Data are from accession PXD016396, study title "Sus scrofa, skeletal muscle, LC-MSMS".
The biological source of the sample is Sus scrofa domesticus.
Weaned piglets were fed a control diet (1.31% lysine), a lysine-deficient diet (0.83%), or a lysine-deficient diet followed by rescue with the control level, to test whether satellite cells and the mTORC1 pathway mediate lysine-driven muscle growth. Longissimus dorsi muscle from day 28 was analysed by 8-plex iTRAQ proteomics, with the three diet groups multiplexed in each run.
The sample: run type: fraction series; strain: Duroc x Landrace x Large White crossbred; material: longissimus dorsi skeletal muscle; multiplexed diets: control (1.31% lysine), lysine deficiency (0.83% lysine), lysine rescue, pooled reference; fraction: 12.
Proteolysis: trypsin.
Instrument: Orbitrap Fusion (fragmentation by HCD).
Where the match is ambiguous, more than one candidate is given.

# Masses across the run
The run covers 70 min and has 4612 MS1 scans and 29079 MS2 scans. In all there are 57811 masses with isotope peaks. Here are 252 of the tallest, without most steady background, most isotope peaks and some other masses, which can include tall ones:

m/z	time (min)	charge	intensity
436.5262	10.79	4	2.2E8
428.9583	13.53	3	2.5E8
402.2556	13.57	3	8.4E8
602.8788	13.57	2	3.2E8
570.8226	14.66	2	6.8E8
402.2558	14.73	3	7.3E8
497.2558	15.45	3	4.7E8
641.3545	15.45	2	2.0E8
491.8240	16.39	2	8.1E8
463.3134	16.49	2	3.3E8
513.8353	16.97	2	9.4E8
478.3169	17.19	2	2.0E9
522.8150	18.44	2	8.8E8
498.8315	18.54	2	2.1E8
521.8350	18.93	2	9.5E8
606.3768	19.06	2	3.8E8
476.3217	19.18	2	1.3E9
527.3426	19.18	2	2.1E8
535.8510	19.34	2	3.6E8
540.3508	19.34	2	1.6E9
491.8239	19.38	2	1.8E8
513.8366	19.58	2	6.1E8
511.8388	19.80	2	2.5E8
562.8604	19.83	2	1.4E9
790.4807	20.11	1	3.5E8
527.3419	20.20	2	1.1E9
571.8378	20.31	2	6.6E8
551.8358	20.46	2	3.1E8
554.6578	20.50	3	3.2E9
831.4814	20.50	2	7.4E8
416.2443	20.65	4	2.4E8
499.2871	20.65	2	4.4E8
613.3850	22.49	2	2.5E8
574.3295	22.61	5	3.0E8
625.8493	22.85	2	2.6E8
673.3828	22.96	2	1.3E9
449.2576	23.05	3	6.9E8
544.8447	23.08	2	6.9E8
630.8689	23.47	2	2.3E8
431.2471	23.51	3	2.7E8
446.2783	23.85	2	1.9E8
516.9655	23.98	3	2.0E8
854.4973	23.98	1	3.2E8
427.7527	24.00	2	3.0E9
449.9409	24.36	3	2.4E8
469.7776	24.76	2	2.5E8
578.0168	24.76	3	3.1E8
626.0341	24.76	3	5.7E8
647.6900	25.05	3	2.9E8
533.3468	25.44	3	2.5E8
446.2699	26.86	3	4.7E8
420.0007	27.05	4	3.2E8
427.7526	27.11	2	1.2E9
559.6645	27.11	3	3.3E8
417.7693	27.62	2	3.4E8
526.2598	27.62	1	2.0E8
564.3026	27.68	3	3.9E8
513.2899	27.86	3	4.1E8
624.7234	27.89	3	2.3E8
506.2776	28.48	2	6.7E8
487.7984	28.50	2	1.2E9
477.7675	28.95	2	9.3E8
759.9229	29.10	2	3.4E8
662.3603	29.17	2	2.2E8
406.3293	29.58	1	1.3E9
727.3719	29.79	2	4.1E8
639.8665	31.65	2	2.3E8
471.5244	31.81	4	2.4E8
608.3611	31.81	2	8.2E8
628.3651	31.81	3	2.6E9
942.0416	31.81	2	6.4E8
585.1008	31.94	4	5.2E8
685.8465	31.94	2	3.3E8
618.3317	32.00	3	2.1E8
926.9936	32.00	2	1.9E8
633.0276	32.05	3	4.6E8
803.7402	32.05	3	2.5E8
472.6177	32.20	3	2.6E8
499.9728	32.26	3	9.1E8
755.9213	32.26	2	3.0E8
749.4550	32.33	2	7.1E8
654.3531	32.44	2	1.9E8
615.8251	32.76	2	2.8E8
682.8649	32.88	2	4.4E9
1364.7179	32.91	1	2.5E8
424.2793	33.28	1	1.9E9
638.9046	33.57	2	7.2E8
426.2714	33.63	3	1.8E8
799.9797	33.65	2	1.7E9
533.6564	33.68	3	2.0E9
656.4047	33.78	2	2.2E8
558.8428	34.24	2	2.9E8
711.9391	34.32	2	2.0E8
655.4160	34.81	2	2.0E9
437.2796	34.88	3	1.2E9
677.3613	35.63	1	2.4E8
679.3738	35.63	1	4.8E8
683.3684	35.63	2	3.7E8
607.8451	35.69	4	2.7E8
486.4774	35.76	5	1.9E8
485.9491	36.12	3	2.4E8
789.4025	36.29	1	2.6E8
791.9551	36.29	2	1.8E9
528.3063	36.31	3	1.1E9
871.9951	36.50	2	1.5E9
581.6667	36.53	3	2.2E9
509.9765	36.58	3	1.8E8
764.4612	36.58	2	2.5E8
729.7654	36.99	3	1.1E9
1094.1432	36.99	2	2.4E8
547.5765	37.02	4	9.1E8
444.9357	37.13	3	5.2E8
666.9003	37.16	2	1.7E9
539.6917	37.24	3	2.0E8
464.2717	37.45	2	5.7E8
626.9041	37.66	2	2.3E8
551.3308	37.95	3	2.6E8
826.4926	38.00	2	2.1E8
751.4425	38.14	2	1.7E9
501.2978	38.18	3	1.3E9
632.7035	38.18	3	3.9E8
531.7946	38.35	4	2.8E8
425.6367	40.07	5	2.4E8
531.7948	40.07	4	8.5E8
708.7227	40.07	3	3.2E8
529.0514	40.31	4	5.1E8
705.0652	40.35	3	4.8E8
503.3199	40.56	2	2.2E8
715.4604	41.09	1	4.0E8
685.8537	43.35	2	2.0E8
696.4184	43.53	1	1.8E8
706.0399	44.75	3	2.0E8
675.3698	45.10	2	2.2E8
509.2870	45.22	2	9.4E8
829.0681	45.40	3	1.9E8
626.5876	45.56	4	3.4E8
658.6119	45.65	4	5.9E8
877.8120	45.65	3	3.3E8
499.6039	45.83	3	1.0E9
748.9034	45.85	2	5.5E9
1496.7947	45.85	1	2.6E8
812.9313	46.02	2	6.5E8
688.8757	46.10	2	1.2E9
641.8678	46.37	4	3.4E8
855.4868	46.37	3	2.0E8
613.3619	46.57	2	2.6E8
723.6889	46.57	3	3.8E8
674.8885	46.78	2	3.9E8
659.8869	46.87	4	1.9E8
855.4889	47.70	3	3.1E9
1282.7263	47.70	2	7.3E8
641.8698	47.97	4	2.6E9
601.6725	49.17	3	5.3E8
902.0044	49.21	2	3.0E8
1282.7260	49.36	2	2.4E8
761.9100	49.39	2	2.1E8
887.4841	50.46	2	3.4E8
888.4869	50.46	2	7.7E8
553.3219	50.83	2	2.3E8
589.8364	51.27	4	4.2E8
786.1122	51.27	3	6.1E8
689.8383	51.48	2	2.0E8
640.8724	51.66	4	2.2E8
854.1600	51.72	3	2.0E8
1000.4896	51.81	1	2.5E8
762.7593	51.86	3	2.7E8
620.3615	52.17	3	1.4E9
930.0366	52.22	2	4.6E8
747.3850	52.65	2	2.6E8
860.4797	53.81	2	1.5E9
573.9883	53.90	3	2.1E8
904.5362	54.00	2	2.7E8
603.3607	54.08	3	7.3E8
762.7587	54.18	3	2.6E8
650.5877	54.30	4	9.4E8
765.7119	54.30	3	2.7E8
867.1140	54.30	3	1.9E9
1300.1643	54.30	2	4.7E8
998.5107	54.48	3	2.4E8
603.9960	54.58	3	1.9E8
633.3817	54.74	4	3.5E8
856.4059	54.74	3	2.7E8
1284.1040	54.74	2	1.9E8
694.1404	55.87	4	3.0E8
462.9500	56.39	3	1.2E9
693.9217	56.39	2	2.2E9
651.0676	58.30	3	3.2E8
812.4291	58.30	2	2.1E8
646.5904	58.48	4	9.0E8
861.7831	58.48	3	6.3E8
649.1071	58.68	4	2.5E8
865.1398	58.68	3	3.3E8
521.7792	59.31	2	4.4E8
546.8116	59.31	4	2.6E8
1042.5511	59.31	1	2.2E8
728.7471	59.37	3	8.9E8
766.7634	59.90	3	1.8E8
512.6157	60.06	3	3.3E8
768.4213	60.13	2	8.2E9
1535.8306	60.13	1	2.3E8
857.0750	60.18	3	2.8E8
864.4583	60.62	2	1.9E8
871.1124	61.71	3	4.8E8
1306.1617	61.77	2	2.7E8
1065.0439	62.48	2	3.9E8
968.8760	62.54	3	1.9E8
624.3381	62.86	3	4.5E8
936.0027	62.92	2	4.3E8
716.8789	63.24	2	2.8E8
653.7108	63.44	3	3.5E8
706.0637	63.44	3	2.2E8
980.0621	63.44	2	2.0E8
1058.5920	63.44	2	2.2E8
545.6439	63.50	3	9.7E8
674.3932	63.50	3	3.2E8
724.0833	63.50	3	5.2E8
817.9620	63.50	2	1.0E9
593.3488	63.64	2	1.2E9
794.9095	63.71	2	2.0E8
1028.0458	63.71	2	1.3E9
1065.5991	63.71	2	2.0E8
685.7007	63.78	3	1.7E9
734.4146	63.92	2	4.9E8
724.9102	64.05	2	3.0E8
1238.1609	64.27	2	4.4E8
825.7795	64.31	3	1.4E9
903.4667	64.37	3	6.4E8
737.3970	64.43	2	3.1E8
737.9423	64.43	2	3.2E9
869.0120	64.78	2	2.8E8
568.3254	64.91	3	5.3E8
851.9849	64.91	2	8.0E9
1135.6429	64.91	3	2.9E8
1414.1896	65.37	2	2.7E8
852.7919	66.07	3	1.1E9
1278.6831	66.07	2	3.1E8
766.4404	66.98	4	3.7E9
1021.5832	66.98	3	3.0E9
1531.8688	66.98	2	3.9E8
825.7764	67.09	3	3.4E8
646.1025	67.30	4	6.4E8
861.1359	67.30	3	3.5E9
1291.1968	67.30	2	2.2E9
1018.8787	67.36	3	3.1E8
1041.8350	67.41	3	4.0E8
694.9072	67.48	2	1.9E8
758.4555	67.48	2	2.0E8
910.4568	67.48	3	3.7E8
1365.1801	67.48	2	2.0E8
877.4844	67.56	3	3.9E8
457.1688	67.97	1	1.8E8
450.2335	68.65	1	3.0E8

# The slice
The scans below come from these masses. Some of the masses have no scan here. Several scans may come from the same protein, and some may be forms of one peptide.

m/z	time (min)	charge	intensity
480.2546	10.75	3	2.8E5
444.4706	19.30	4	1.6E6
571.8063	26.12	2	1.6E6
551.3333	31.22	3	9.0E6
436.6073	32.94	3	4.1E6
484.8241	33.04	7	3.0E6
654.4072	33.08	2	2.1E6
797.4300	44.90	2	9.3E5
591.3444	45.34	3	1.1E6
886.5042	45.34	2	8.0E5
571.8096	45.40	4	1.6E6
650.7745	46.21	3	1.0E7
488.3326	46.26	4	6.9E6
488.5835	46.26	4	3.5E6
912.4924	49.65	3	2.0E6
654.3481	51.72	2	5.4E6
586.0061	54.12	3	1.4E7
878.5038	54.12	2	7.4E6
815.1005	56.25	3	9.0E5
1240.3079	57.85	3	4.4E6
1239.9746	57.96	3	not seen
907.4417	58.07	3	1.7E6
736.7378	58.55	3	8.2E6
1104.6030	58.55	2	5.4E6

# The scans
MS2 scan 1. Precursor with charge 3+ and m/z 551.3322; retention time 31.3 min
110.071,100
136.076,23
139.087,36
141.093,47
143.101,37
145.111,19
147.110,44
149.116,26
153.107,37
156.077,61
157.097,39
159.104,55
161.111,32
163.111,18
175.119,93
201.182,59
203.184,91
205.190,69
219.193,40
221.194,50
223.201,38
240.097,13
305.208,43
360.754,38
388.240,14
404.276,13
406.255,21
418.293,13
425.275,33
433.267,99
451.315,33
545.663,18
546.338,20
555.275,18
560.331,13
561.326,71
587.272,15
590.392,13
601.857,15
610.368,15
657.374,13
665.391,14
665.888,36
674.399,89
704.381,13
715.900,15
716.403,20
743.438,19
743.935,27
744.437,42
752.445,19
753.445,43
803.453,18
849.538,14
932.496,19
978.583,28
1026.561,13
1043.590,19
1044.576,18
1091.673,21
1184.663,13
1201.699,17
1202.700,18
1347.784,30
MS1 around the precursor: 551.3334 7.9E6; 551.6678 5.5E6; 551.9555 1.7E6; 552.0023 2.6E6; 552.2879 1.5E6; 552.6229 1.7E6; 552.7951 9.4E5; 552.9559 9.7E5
Putative peptide: no reliable match

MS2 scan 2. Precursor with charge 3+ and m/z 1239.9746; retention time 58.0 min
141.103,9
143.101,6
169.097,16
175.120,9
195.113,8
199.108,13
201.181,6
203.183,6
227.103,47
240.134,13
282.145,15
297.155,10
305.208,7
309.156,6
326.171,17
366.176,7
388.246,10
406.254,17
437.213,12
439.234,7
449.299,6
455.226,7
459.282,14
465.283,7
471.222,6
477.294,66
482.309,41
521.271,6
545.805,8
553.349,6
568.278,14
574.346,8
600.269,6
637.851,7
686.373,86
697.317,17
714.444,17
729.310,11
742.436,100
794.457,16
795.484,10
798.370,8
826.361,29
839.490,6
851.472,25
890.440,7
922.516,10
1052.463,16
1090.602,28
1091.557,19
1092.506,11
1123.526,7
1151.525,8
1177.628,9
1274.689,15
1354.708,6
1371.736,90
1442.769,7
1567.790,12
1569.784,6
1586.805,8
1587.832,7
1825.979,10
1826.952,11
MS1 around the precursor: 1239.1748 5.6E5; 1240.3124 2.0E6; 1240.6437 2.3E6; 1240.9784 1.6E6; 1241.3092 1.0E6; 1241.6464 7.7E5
Putative peptide: (+304.21)-TAPPAPPPFEEEPEVPAAGSAPPSPAAGPGSAPPLR
Match probability: 99%
Alternative assignments: none close
Source protein: Junctophilin (A0A8D1KF37)
Interpreted peaks:
y1: 175.120
y4: 482.309
y5: 553.349
y8: 794.457
y9: 851.472
y10: 922.516
y12: 1090.602
y12²⁺: 545.805
y13: 1177.628
y14: 1274.689
y14²⁺: 637.851
y15: 1371.736
y15²⁺: 686.373
y16: 1442.769
y18: 1586.805
y21: 1825.979
b1: 406.254
b2: 477.294
b3: 574.346
b5: 742.436
b6: 839.490
b12: 1567.790
y4-NH3: 465.283
y15-NH3: 1354.708
y18-NH3: 1569.784
b2-H2O: 459.282
a2: 449.299
a5: 714.444
internal AP-CO: 141.103
internal AP: 169.097
internal PP: 195.113
internal EP-CO: 199.108
internal EP: 227.103
internal PAA: 240.134
internal PPS: 282.145
internal PAAG: 297.155
internal PEV: 326.171
internal PPPF: 439.234
internal PAAGSA: 455.226
internal PPFE: 471.222
internal PPSPAA: 521.271
internal PPPFE: 568.278
internal PPFEE: 600.269
internal PPPFEE: 697.317
internal PPFEEE: 729.310

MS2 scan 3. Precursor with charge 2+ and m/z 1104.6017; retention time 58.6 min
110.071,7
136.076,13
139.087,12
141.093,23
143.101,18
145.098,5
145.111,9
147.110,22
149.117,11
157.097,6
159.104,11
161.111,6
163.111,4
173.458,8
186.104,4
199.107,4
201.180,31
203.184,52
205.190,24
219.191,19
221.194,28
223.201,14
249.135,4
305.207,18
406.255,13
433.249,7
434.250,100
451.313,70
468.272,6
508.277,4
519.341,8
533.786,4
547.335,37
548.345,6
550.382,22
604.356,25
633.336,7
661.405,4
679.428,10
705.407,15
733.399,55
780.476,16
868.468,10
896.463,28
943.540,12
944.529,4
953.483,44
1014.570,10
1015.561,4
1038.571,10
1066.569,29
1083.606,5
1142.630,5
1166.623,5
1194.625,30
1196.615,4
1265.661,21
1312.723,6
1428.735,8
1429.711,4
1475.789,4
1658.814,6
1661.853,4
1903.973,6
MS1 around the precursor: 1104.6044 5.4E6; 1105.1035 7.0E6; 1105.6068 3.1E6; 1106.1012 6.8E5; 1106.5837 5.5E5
Putative peptide: (+304.21)-ELGEYGLQAYTEVK(+304.21)
Match probability: 99%
Alternative assignments: none close
Source protein: Aldehyde dehydrogenase, mitochondrial (ALDH2, Q2XQV4)
Interpreted peaks:
y1: 451.313
y2: 550.382
y3: 679.428
y4: 780.476
y5: 943.540
y6: 1014.570
y7: 1142.630
y9: 1312.723
y10: 1475.789
y12: 1661.853
b1: 434.250
b2: 547.335
b3: 604.356
b4: 733.399
b5: 896.463
b6: 953.483
b7: 1066.569
b8: 1194.625
b9: 1265.661
b10: 1428.735
b12: 1658.814
y3-H2O: 661.405
a1: 406.255
a2: 519.341
a4: 705.407
a5: 868.468
a7: 1038.571
a8: 1166.623
imm(Y): 136.076

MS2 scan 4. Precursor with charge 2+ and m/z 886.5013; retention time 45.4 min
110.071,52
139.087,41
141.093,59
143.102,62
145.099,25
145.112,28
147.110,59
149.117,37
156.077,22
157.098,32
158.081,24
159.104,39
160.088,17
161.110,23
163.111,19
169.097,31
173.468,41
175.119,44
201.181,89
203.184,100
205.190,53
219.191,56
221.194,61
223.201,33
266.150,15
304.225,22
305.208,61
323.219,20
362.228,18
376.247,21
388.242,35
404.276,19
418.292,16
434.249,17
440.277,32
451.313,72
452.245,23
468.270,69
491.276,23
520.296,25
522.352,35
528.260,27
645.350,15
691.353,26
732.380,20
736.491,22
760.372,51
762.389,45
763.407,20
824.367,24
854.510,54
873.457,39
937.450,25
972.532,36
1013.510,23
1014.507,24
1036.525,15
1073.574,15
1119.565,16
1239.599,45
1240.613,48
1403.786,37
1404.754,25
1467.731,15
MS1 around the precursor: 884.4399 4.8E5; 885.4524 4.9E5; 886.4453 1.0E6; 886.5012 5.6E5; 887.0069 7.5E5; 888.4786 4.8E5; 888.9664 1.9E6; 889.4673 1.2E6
Putative peptide: (+304.21)-M(+15.99)QEDLVTLAK(+304.21)
Match probability: 90%
Alternative assignments: none close
Source protein: Calcium voltage-gated channel auxiliary subunit alpha2delta 1 (CACNA2D1, A0A4X1SL12)
Interpreted peaks:
y1: 451.313
y2: 522.352
y4: 736.491
b1: 452.245
b4: 824.367
b5: 937.450
b6: 1036.525
b3-CH4SO: 645.350
b4-CH4SO: 760.372
b5-CH4SO: 873.457
b7-CH4SO: 1073.574
b7-H2O: 1119.565
cleaved tag: 305.208

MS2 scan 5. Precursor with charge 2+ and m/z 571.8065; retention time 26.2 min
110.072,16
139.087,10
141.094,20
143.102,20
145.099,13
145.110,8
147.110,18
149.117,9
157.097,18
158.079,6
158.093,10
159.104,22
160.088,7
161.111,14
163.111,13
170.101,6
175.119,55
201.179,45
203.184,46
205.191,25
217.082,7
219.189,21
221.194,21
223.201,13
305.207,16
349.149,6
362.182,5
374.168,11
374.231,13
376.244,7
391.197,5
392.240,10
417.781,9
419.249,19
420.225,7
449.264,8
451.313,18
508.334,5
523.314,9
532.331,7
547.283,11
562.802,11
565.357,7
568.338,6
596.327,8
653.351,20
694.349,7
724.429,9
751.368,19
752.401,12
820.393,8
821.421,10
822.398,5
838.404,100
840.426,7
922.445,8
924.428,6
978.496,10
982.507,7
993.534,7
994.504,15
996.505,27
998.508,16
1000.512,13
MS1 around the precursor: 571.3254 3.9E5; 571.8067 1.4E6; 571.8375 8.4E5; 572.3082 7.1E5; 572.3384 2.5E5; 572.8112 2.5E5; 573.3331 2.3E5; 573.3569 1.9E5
Putative peptide: (+304.21)-SGFGVSER
Match probability: 99%
Alternative assignments: none close
Source protein: Junctophilin (A0A8D1KF37)
Interpreted peaks:
y1: 175.119
y3: 391.197
y5: 547.283
y6: 694.349
y7: 751.368
b1: 392.240
b2: 449.264
b3: 596.327
b4: 653.351
y1-NH3: 158.093
y3-NH3: 374.168
a3: 568.338
parent-H2O²⁺: 562.802

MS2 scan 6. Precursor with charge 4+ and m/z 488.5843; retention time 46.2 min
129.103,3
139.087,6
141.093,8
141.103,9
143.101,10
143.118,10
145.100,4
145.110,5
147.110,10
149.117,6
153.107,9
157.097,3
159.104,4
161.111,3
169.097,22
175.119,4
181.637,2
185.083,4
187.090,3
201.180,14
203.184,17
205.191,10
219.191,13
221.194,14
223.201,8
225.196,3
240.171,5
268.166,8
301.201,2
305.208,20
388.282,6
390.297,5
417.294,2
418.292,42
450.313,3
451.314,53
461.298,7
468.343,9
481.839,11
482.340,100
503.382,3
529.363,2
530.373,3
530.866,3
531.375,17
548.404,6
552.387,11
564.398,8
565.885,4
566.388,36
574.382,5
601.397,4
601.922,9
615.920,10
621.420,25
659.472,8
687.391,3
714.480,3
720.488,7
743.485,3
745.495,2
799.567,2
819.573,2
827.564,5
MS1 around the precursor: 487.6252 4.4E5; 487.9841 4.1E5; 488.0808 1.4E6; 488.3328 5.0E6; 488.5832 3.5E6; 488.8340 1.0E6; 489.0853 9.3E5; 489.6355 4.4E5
Putative peptide: (+304.21)-LLK(+304.21)PAVVGIK(+304.21) selected as M+1
Match probability: 99%
Alternative assignments: none close
Source protein: Calcium voltage-gated channel auxiliary subunit alpha2delta 1 (CACNA2D1, A0A4X1SL12)
Interpreted peaks:
y1: 451.314
y2: 564.398
y3: 621.420
y4: 720.488
b1: 418.292
b2: 531.375
b3²⁺: 482.340
b4²⁺: 530.866
b5²⁺: 566.388
b6²⁺: 615.920
a1: 390.297
a2: 503.382
internal VG-CO: 129.103
internal PA-CO: 141.103
internal VG: 157.097
internal PA: 169.097
internal PAV: 268.166
internal K(+304.21)PA: 601.397
internal LK(+304.21)PA: 714.480
cleaved tag: 305.208

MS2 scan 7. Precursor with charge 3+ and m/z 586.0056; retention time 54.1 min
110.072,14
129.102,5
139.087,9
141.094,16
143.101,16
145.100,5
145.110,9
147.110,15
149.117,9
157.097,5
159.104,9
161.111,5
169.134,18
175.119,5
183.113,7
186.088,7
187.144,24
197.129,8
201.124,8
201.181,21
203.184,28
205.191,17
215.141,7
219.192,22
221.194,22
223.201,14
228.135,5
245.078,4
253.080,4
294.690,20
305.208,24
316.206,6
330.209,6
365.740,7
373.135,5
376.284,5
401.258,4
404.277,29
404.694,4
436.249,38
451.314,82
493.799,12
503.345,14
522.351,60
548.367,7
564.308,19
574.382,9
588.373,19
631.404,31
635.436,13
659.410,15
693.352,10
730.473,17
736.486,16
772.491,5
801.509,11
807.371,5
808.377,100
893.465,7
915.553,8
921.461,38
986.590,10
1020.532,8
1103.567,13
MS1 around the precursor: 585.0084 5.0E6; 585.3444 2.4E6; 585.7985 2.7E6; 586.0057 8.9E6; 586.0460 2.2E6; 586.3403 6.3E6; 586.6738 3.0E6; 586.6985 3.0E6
Relative to scan 4, this peptide measures about 15.99 Da lighter. The peaks in common include scan 4's y1, y2 and y4. Shifted by that mass: scan 4's b1 to 436.249, b4 to 808.377, b5 to 921.461, b6 to 1020.532.
Putative peptide: (+304.21)-MQEDLVTLAK(+304.21)
Match probability: 99%
Alternative assignments: none close
Source protein: Calcium voltage-gated channel auxiliary subunit alpha2delta 1 (CACNA2D1, A0A4X1SL12)
Interpreted peaks:
y1: 451.314
y2: 522.351
y3: 635.436
y4: 736.486
b1: 436.249
b2: 564.308
b3: 693.352
b4: 808.377
b5: 921.461
b6: 1020.532
b7-H2O: 1103.567
a5: 893.465
internal QED: 373.135

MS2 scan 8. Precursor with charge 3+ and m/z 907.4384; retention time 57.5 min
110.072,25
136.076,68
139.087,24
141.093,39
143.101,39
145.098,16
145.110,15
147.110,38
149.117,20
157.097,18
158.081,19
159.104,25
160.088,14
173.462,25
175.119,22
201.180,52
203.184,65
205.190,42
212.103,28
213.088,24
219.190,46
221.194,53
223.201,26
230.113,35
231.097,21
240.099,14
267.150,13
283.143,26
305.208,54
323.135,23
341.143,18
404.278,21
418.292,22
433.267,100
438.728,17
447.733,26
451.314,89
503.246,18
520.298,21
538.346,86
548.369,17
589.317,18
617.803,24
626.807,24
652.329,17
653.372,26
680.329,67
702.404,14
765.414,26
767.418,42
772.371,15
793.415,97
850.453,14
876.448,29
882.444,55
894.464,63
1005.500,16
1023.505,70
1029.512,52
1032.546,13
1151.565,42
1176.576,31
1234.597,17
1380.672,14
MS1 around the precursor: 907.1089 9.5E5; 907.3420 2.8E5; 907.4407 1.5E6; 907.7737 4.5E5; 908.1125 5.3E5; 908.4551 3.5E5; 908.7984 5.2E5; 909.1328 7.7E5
Putative peptide: (+304.21)-QSC(+57.02)ITEQTQYFFDNDSK(+304.21) selected as M+1
Match probability: 99%
Alternative assignments: none close
Source protein: Calcium voltage-gated channel auxiliary subunit alpha2delta 1 (CACNA2D1, A0A4X1SL12)
Interpreted peaks:
y1: 451.314
y2: 538.346
y3: 653.372
y4: 767.418
y5: 882.444
y6: 1029.512
y7: 1176.576
b1: 433.267
b2: 520.298
b3: 680.329
b4: 793.415
b5: 894.464
b6: 1023.505
b7: 1151.565
b9: 1380.672
b5-H2O: 876.448
b6-H2O: 1005.500
b8-H2O: 1234.597
a3: 652.329
a4: 765.414
internal QT-H2O: 212.103
internal TE-H2O: 213.088
internal QT: 230.113
internal TE: 231.097
imm(Y): 136.076
cleaved tag: 305.208

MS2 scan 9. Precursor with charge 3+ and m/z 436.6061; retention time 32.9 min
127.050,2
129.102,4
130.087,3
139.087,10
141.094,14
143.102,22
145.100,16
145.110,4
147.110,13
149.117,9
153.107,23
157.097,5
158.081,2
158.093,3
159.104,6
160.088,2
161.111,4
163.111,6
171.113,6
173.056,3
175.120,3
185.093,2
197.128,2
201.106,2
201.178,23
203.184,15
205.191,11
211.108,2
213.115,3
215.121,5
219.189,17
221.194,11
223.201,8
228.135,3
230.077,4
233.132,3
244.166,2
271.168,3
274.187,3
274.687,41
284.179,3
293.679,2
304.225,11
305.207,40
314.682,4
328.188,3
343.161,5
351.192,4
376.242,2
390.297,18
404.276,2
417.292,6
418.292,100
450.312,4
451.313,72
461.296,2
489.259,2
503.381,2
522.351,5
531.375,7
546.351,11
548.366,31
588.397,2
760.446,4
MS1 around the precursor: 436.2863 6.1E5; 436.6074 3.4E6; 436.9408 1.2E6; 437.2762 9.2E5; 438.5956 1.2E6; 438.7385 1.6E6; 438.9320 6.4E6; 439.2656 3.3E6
Putative peptide: (+304.21)-IIGGDPK(+304.21)
Match probability: 95%
Alternative assignments: none close
Source protein: WD repeat domain 1 (A0A8D0MTP7)
Interpreted peaks:
y1: 451.313
y2: 548.366
y2²⁺: 274.687
b1: 418.292
b2: 531.375
b3: 588.397
b5: 760.446
a1: 390.297
a2: 503.381
internal IG: 171.113
internal GD: 173.056
internal GGD: 230.077
internal IGGD: 343.161
cleaved tag: 305.207

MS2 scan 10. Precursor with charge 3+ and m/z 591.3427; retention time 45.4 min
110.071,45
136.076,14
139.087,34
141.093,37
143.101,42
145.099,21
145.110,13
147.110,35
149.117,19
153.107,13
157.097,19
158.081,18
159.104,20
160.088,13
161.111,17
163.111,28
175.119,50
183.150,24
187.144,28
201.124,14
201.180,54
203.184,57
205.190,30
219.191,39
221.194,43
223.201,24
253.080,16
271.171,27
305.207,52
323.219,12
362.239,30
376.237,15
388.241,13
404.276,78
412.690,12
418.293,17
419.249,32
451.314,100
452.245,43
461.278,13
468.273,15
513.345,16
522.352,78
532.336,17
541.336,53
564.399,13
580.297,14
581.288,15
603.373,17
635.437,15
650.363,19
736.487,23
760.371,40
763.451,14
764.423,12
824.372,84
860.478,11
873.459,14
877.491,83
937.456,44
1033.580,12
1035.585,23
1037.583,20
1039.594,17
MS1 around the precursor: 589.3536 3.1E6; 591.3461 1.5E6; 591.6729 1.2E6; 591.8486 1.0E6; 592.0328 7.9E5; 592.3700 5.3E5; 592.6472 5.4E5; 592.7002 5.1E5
The same neutral mass as scan 4, in a different charge state and at about the same time. The peaks in common include scan 4's b1, b4, b5, y1, y2 and y4.
Putative peptide: (+304.21)-M(+15.99)QEDLVTLAK(+304.21)
Match probability: 99%
Alternative assignments: none close
Source protein: Calcium voltage-gated channel auxiliary subunit alpha2delta 1 (CACNA2D1, A0A4X1SL12)
Interpreted peaks:
y1: 451.314
y2: 522.352
y3: 635.437
y4: 736.487
y7²⁺: 532.336
b1: 452.245
b2: 580.297
b4: 824.372
b5: 937.456
b4-CH4SO: 760.371
b5-CH4SO: 873.459

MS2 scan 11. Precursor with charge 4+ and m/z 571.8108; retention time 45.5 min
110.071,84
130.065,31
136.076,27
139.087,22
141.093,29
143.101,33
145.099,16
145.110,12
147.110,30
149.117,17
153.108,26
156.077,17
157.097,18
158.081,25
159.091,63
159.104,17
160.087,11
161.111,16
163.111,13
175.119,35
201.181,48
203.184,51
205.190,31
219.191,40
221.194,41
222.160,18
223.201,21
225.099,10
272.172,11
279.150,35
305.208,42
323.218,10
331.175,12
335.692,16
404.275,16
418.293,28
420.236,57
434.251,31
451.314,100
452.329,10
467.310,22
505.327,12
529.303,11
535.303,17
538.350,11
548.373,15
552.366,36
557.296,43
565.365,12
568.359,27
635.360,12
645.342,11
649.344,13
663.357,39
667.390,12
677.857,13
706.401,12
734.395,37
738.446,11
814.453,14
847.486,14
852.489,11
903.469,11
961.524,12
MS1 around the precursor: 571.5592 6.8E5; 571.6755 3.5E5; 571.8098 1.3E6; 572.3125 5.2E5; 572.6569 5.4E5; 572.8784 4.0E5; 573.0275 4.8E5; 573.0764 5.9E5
Putative peptide: (+304.21)-DHLVTAYN(+0.98)HLFESK(+304.21) selected as M+1
Match probability: 70%
Alternative assignments: (+304.21)-DHLVTAYNHLFESK(+304.21) selected as M+2 [15%]
Source protein: peptidylprolyl isomerase (FKBP3, A0A8D1UXN8)
Interpreted peaks for the first candidate:
y1: 451.314
y2: 538.350
y3: 667.390
y4: 814.453
b1: 420.236
b2: 557.296
b2²⁺: 279.150
b3²⁺: 335.692
b5-H2O: 852.489
a2: 529.303
imm(H): 110.071
imm(Y): 136.076
cleaved tag: 305.208

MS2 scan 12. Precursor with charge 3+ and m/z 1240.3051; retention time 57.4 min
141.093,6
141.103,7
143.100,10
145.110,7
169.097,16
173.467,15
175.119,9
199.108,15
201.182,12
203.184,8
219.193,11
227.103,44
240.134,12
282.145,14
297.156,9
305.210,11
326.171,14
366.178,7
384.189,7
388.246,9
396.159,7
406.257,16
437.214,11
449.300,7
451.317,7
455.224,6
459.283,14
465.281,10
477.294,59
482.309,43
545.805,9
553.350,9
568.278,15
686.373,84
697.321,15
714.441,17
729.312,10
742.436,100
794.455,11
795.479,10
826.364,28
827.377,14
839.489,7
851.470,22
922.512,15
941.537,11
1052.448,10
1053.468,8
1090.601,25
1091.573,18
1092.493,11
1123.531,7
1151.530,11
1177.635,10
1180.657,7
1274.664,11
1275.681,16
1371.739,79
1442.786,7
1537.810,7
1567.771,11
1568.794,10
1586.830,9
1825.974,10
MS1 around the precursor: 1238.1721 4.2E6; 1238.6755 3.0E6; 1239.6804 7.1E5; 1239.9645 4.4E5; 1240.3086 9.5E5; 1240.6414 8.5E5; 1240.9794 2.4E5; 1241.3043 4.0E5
Putative peptide: (+304.21)-TAPPAPPPFEEEPEVPAAGSAPPSPAAGPGSAPPLR selected as M+1
Match probability: 99%
Alternative assignments: none close
Source protein: Junctophilin (A0A8D1KF37)
Interpreted peaks:
y1: 175.119
y4: 482.309
y5: 553.350
y8: 794.455
y9: 851.470
y10: 922.512
y12: 1090.601
y12²⁺: 545.805
y13: 1177.635
y14: 1274.664
y15: 1371.739
y15²⁺: 686.373
y16: 1442.786
y18: 1586.830
y21: 1825.974
b1: 406.257
b2: 477.294
b5: 742.436
b6: 839.489
b9: 1180.657
b12: 1567.771
y4-NH3: 465.281
y18-H2O: 1568.794
b2-H2O: 459.283
a2: 449.300
a5: 714.441
internal AP-CO: 141.103
internal AP: 169.097
internal EP-CO: 199.108
internal EP: 227.103
internal PAA: 240.134
internal PPS: 282.145
internal PAAG: 297.156
internal PEV: 326.171
internal PAAGS: 384.189
internal PAAGSA: 455.224
internal PPPFE: 568.278
internal PPPFEE: 697.321
internal PPFEEE: 729.312

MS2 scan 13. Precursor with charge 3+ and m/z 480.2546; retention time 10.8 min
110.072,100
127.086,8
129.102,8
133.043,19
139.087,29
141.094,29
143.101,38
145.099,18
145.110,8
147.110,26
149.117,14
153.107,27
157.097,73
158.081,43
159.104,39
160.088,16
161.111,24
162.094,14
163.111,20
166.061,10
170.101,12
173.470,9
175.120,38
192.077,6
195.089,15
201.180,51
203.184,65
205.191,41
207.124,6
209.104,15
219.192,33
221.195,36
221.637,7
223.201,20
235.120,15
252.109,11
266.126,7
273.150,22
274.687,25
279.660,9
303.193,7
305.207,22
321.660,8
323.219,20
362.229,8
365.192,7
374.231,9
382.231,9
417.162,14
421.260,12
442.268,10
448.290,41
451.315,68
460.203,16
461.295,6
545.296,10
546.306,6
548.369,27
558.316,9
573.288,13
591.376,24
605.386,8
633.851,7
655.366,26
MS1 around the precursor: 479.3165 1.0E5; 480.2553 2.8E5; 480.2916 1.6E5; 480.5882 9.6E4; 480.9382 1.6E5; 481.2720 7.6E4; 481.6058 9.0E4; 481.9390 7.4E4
Putative peptide: AHGHGLC(+57.02)TGPK(+304.21)
Match probability: 50%
Alternative assignments: AHGHGIC(+57.02)TGPK(+304.21) [50%]
Source protein: Junctophilin (A0A8D1KF37)
Interpreted peaks for the first candidate:
y1: 451.315
y2: 548.369
y2²⁺: 274.687
y3: 605.386
b2: 209.104
b3: 266.126
b5: 460.203
b6: 573.288
a6: 545.296
internal GHG: 252.109
internal GHGL: 365.192
imm(H): 110.072
imm(C(cam)): 133.043

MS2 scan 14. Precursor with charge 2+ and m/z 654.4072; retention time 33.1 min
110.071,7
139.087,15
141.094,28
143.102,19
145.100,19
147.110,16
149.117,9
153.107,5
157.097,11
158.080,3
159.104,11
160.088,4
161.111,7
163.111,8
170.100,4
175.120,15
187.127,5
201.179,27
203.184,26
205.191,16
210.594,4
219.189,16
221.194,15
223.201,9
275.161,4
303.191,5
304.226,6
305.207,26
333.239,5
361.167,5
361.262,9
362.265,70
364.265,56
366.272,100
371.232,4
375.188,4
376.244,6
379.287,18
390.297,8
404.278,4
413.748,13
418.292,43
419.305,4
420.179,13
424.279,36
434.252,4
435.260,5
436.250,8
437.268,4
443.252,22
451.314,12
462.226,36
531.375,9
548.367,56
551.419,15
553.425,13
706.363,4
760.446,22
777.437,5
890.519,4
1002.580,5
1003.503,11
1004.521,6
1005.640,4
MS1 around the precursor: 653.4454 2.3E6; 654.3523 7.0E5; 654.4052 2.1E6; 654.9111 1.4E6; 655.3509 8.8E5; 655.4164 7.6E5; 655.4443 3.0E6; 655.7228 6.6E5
Putative peptide: not identified

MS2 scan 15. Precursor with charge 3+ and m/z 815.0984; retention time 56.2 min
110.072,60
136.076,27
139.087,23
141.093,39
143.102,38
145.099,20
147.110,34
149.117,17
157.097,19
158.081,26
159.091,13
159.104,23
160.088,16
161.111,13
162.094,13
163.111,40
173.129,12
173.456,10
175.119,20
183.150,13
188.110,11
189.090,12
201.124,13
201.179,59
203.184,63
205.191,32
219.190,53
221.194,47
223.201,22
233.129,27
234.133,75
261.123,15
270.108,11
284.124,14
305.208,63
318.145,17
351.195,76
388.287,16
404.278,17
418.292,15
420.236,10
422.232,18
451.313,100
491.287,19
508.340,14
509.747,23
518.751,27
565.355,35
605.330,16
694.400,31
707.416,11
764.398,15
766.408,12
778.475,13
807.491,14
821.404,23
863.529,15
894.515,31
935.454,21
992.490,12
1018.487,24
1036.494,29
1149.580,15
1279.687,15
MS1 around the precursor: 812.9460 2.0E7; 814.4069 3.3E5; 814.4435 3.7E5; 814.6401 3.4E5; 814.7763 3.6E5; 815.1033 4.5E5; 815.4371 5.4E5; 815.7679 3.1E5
Putative peptide: (+304.21)-WNTDNTLGTEISLENK(+304.21)
Match probability: 99%
Alternative assignments: none close
Source protein: Non-selective voltage-gated ion channel VDAC3 (VDAC3, Q29380)
Interpreted peaks:
y1: 451.313
y2: 565.355
y3: 694.400
y4: 807.491
y5: 894.515
b1: 491.287
b2: 605.330
b4: 821.404
b5: 935.454
b6: 1036.494
b7: 1149.580
b6-H2O: 1018.487
imm(W): 159.091

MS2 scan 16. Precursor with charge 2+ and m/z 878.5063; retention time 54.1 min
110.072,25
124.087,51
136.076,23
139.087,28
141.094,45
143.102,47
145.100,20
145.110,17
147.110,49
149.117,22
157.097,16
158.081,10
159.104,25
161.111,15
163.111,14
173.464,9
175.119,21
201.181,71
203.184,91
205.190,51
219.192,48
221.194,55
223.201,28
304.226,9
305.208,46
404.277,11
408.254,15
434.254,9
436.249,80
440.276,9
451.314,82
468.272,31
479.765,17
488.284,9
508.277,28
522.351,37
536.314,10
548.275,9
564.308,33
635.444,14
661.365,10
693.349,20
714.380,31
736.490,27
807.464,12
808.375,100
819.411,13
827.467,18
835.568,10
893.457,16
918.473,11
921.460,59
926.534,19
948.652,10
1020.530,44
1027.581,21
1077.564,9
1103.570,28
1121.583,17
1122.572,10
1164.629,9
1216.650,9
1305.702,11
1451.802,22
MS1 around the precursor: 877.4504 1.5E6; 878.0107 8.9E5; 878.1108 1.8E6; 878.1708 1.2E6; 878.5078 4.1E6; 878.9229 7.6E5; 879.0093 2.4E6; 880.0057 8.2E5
Same neutral mass as scan 7, at another charge and at about the same time. Recurring here: that scan's b3, b4, b5, b6, y1, y2, y3 and y4.
Putative peptide: (+304.21)-MQEDLVTLAK(+304.21)
Match probability: 99%
Alternative assignments: none close
Source protein: Calcium voltage-gated channel auxiliary subunit alpha2delta 1 (CACNA2D1, A0A4X1SL12)
Interpreted peaks:
y1: 451.314
y2: 522.351
y3: 635.444
y4: 736.490
y5: 835.568
y6: 948.652
b1: 436.249
b2: 564.308
b3: 693.349
b4: 808.375
b5: 921.460
b6: 1020.530
b7: 1121.583
b9: 1305.702
b7-H2O: 1103.570
b8-H2O: 1216.650
a1: 408.254
a2: 536.314

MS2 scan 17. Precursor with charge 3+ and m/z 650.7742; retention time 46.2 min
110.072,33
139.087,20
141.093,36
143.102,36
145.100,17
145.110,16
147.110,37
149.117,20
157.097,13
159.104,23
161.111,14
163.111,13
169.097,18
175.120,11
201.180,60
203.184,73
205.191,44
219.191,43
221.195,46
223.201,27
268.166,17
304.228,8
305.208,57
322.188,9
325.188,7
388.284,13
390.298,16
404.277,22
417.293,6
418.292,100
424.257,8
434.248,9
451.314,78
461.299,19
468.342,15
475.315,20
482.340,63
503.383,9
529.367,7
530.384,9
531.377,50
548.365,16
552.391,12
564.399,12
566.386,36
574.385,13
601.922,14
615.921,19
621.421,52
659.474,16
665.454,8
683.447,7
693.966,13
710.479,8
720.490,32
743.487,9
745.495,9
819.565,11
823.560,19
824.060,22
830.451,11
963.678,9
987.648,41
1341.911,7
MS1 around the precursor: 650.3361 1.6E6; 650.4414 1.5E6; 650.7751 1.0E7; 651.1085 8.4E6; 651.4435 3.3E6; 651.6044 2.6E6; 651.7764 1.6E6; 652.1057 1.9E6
Putative peptide: (+304.21)-LLK(+304.21)PAVVGIK(+304.21)
Match probability: 99%
Alternative assignments: none close
Source protein: Calcium voltage-gated channel auxiliary subunit alpha2delta 1 (CACNA2D1, A0A4X1SL12)
Interpreted peaks:
y1: 451.314
y2: 564.399
y3: 621.421
y4: 720.490
y5: 819.565
y7: 987.648
y8²⁺: 710.479
b1: 418.292
b2: 531.377
b3: 963.678
b3²⁺: 482.340
b5²⁺: 566.386
b6²⁺: 615.921
b7²⁺: 665.454
b8²⁺: 693.966
a1: 390.298
a2: 503.383
internal PAV: 268.166
internal PAVVG: 424.257

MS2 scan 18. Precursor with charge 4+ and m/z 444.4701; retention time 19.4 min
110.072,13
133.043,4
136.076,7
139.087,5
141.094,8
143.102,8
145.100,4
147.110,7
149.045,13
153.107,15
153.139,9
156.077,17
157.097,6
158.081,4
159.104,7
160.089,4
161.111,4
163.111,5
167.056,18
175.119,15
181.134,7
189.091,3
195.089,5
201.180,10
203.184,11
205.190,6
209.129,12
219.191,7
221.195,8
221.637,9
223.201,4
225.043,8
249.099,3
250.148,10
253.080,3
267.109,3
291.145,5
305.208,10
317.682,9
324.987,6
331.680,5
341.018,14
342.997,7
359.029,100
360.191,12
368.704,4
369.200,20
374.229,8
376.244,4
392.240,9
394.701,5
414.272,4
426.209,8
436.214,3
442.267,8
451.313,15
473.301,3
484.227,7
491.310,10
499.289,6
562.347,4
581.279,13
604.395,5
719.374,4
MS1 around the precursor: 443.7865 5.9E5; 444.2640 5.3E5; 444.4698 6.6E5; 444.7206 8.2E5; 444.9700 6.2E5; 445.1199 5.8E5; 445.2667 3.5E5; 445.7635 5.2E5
Putative peptide: (+304.21)-HGYGC(+57.02)TTLPDGHR
Match probability: 99%
Alternative assignments: none close
Source protein: Junctophilin (A0A8D1KF37)
Interpreted peaks:
y1: 175.119
y3: 369.200
y4: 484.227
y5: 581.279
y5²⁺: 291.145
b1: 442.267
b1²⁺: 221.637
b2: 499.289
b2²⁺: 250.148
b3²⁺: 331.680
b4: 719.374
b4²⁺: 360.191
a1: 414.272
imm(H): 110.072
imm(C(cam)): 133.043
imm(Y): 136.076

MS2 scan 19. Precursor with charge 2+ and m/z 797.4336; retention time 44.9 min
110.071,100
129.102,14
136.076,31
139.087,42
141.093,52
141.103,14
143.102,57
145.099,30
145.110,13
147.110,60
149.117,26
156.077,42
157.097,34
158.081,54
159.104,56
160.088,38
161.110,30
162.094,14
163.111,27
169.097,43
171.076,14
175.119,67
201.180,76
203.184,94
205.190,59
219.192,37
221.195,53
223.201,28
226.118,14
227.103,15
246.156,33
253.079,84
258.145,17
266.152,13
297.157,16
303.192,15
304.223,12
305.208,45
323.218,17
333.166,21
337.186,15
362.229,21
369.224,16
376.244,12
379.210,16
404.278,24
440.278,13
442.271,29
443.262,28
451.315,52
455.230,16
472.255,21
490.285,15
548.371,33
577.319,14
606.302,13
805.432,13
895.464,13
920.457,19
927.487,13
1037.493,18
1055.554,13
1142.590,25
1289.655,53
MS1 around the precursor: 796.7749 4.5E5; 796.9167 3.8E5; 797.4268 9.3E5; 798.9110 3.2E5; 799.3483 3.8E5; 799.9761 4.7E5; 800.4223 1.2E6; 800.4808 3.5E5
Putative peptide: (+304.21)-FSQEVQVPEAR
Match probability: 70%
Alternative assignments: another sequence or form [30%]
Source protein: ribonucleoside-diphosphate reductase (RRM2B, A0A8D1LX36), if the peptide is right
Interpreted peaks:
y1: 175.119
y2: 246.156
y4: 472.255
y8: 927.487
y9: 1055.554
y10: 1142.590
y4-NH3: 455.230

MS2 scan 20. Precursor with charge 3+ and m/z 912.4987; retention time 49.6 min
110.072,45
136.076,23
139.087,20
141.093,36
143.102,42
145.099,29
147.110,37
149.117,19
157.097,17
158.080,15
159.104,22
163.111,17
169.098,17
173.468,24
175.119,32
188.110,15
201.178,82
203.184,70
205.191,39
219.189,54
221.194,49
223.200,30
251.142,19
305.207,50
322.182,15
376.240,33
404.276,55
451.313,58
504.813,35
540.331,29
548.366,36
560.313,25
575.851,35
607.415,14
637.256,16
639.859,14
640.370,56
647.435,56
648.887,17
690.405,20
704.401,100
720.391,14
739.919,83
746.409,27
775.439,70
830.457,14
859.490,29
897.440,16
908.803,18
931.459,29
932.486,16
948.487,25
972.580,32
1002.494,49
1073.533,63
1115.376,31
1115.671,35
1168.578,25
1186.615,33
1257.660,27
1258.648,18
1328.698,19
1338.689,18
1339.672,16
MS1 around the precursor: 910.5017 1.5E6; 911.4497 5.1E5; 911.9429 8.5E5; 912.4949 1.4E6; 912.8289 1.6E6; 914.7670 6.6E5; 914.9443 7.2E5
Putative peptide: (+304.21)-AK(+304.21)AEAAEQAALAANQESNIAR
Match probability: 99%
Alternative assignments: none close
Source protein: Junctophilin (A0A8D1KF37)
Interpreted peaks:
y1: 175.119
y5: 560.313
y8: 931.459
y9: 1002.494
y10: 1073.533
y11: 1186.615
y12: 1257.660
y13: 1328.698
b4²⁺: 504.813
b5²⁺: 540.331
b6²⁺: 575.851
b7²⁺: 640.370
b8²⁺: 704.401
b9²⁺: 739.919
b10²⁺: 775.439

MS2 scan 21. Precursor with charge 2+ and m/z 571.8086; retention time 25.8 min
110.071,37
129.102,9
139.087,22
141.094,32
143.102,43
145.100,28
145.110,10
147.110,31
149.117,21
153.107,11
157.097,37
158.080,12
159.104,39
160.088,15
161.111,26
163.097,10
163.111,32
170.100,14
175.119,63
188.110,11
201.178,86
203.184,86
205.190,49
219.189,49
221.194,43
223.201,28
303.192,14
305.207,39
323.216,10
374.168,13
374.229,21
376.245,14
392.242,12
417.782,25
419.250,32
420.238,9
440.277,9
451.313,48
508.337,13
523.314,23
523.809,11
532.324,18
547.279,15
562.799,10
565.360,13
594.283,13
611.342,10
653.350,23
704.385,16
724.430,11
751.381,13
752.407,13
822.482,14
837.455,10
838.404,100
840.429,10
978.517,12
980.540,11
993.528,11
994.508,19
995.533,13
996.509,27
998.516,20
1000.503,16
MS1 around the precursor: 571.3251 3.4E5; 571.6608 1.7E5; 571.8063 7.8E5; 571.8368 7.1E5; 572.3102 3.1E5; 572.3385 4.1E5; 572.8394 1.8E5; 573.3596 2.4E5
Same precursor as scan 5 and at about the same time. Recurring here: scan 5's b1, b4, y1 and y5.
Putative peptide: (+304.21)-SGFGVSER
Match probability: 90%
Alternative assignments: none close
Source protein: Junctophilin (A0A8D1KF37)
Interpreted peaks:
y1: 175.119
y5: 547.279
b1: 392.242
b4: 653.350
b5: 752.407
y3-NH3: 374.168
parent-H2O²⁺: 562.799

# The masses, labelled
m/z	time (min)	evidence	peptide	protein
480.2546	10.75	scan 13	AHGHGLC(+57.02)TGPK(+304.21) (I or L uncertain)	Junctophilin (A0A8D1KF37)
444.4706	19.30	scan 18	(+304.21)-HGYGC(+57.02)TTLPDGHR	Junctophilin (A0A8D1KF37)
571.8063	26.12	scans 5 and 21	(+304.21)-SGFGVSER	Junctophilin (A0A8D1KF37)
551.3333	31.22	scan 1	unknown	-
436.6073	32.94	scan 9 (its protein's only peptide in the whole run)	(+304.21)-IIGGDPK(+304.21)	WD repeat domain 1 (A0A8D0MTP7) (rests on one peptide)
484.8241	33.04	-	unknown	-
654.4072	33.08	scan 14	unknown	-
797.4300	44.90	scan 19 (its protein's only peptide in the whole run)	(+304.21)-FSQEVQVPEAR (uncertain)	RRM2B, if the peptide is right (rests on one peptide)
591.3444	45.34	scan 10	(+304.21)-M(+15.99)QEDLVTLAK(+304.21)	CACNA2D1
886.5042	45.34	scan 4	(+304.21)-M(+15.99)QEDLVTLAK(+304.21)	CACNA2D1
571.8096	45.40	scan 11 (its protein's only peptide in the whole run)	(+304.21)-DHLVTAYN(+0.98)HLFESK(+304.21) selected as M+1 (uncertain)	FKBP3 (rests on one peptide)
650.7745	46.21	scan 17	(+304.21)-LLK(+304.21)PAVVGIK(+304.21)	CACNA2D1
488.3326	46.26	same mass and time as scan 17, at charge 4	(+304.21)-LLK(+304.21)PAVVGIK(+304.21)	CACNA2D1
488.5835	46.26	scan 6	(+304.21)-LLK(+304.21)PAVVGIK(+304.21) selected as M+1	CACNA2D1
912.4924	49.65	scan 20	(+304.21)-AK(+304.21)AEAAEQAALAANQESNIAR	Junctophilin (A0A8D1KF37)
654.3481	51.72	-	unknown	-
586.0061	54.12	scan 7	(+304.21)-MQEDLVTLAK(+304.21)	CACNA2D1
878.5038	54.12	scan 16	(+304.21)-MQEDLVTLAK(+304.21)	CACNA2D1
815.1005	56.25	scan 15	(+304.21)-WNTDNTLGTEISLENK(+304.21)	VDAC3
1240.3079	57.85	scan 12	(+304.21)-TAPPAPPPFEEEPEVPAAGSAPPSPAAGPGSAPPLR selected as M+1	Junctophilin (A0A8D1KF37)
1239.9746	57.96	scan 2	(+304.21)-TAPPAPPPFEEEPEVPAAGSAPPSPAAGPGSAPPLR	Junctophilin (A0A8D1KF37)
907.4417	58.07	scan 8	(+304.21)-QSC(+57.02)ITEQTQYFFDNDSK(+304.21) selected as M+1	CACNA2D1
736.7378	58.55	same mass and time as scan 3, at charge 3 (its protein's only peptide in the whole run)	(+304.21)-ELGEYGLQAYTEVK(+304.21)	ALDH2 (rests on one peptide)
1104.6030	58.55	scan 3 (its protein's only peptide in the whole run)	(+304.21)-ELGEYGLQAYTEVK(+304.21)	ALDH2 (rests on one peptide)

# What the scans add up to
- Scans 2, 5, 12, 13, 18, 20 and 21: 5 peptides of Junctophilin (A0A8D1KF37). These scans cover residues 23-33, 298-305, 321-333, 393-413 and 571-606 of its 692 residues.
- Scans 4, 6, 7, 8, 10, 16 and 17: 3 peptides of Calcium voltage-gated channel auxiliary subunit alpha2delta 1 (CACNA2D1, A0A4X1SL12). These scans cover residues 40-49, 813-822 and 979-995 of its 1110 residues.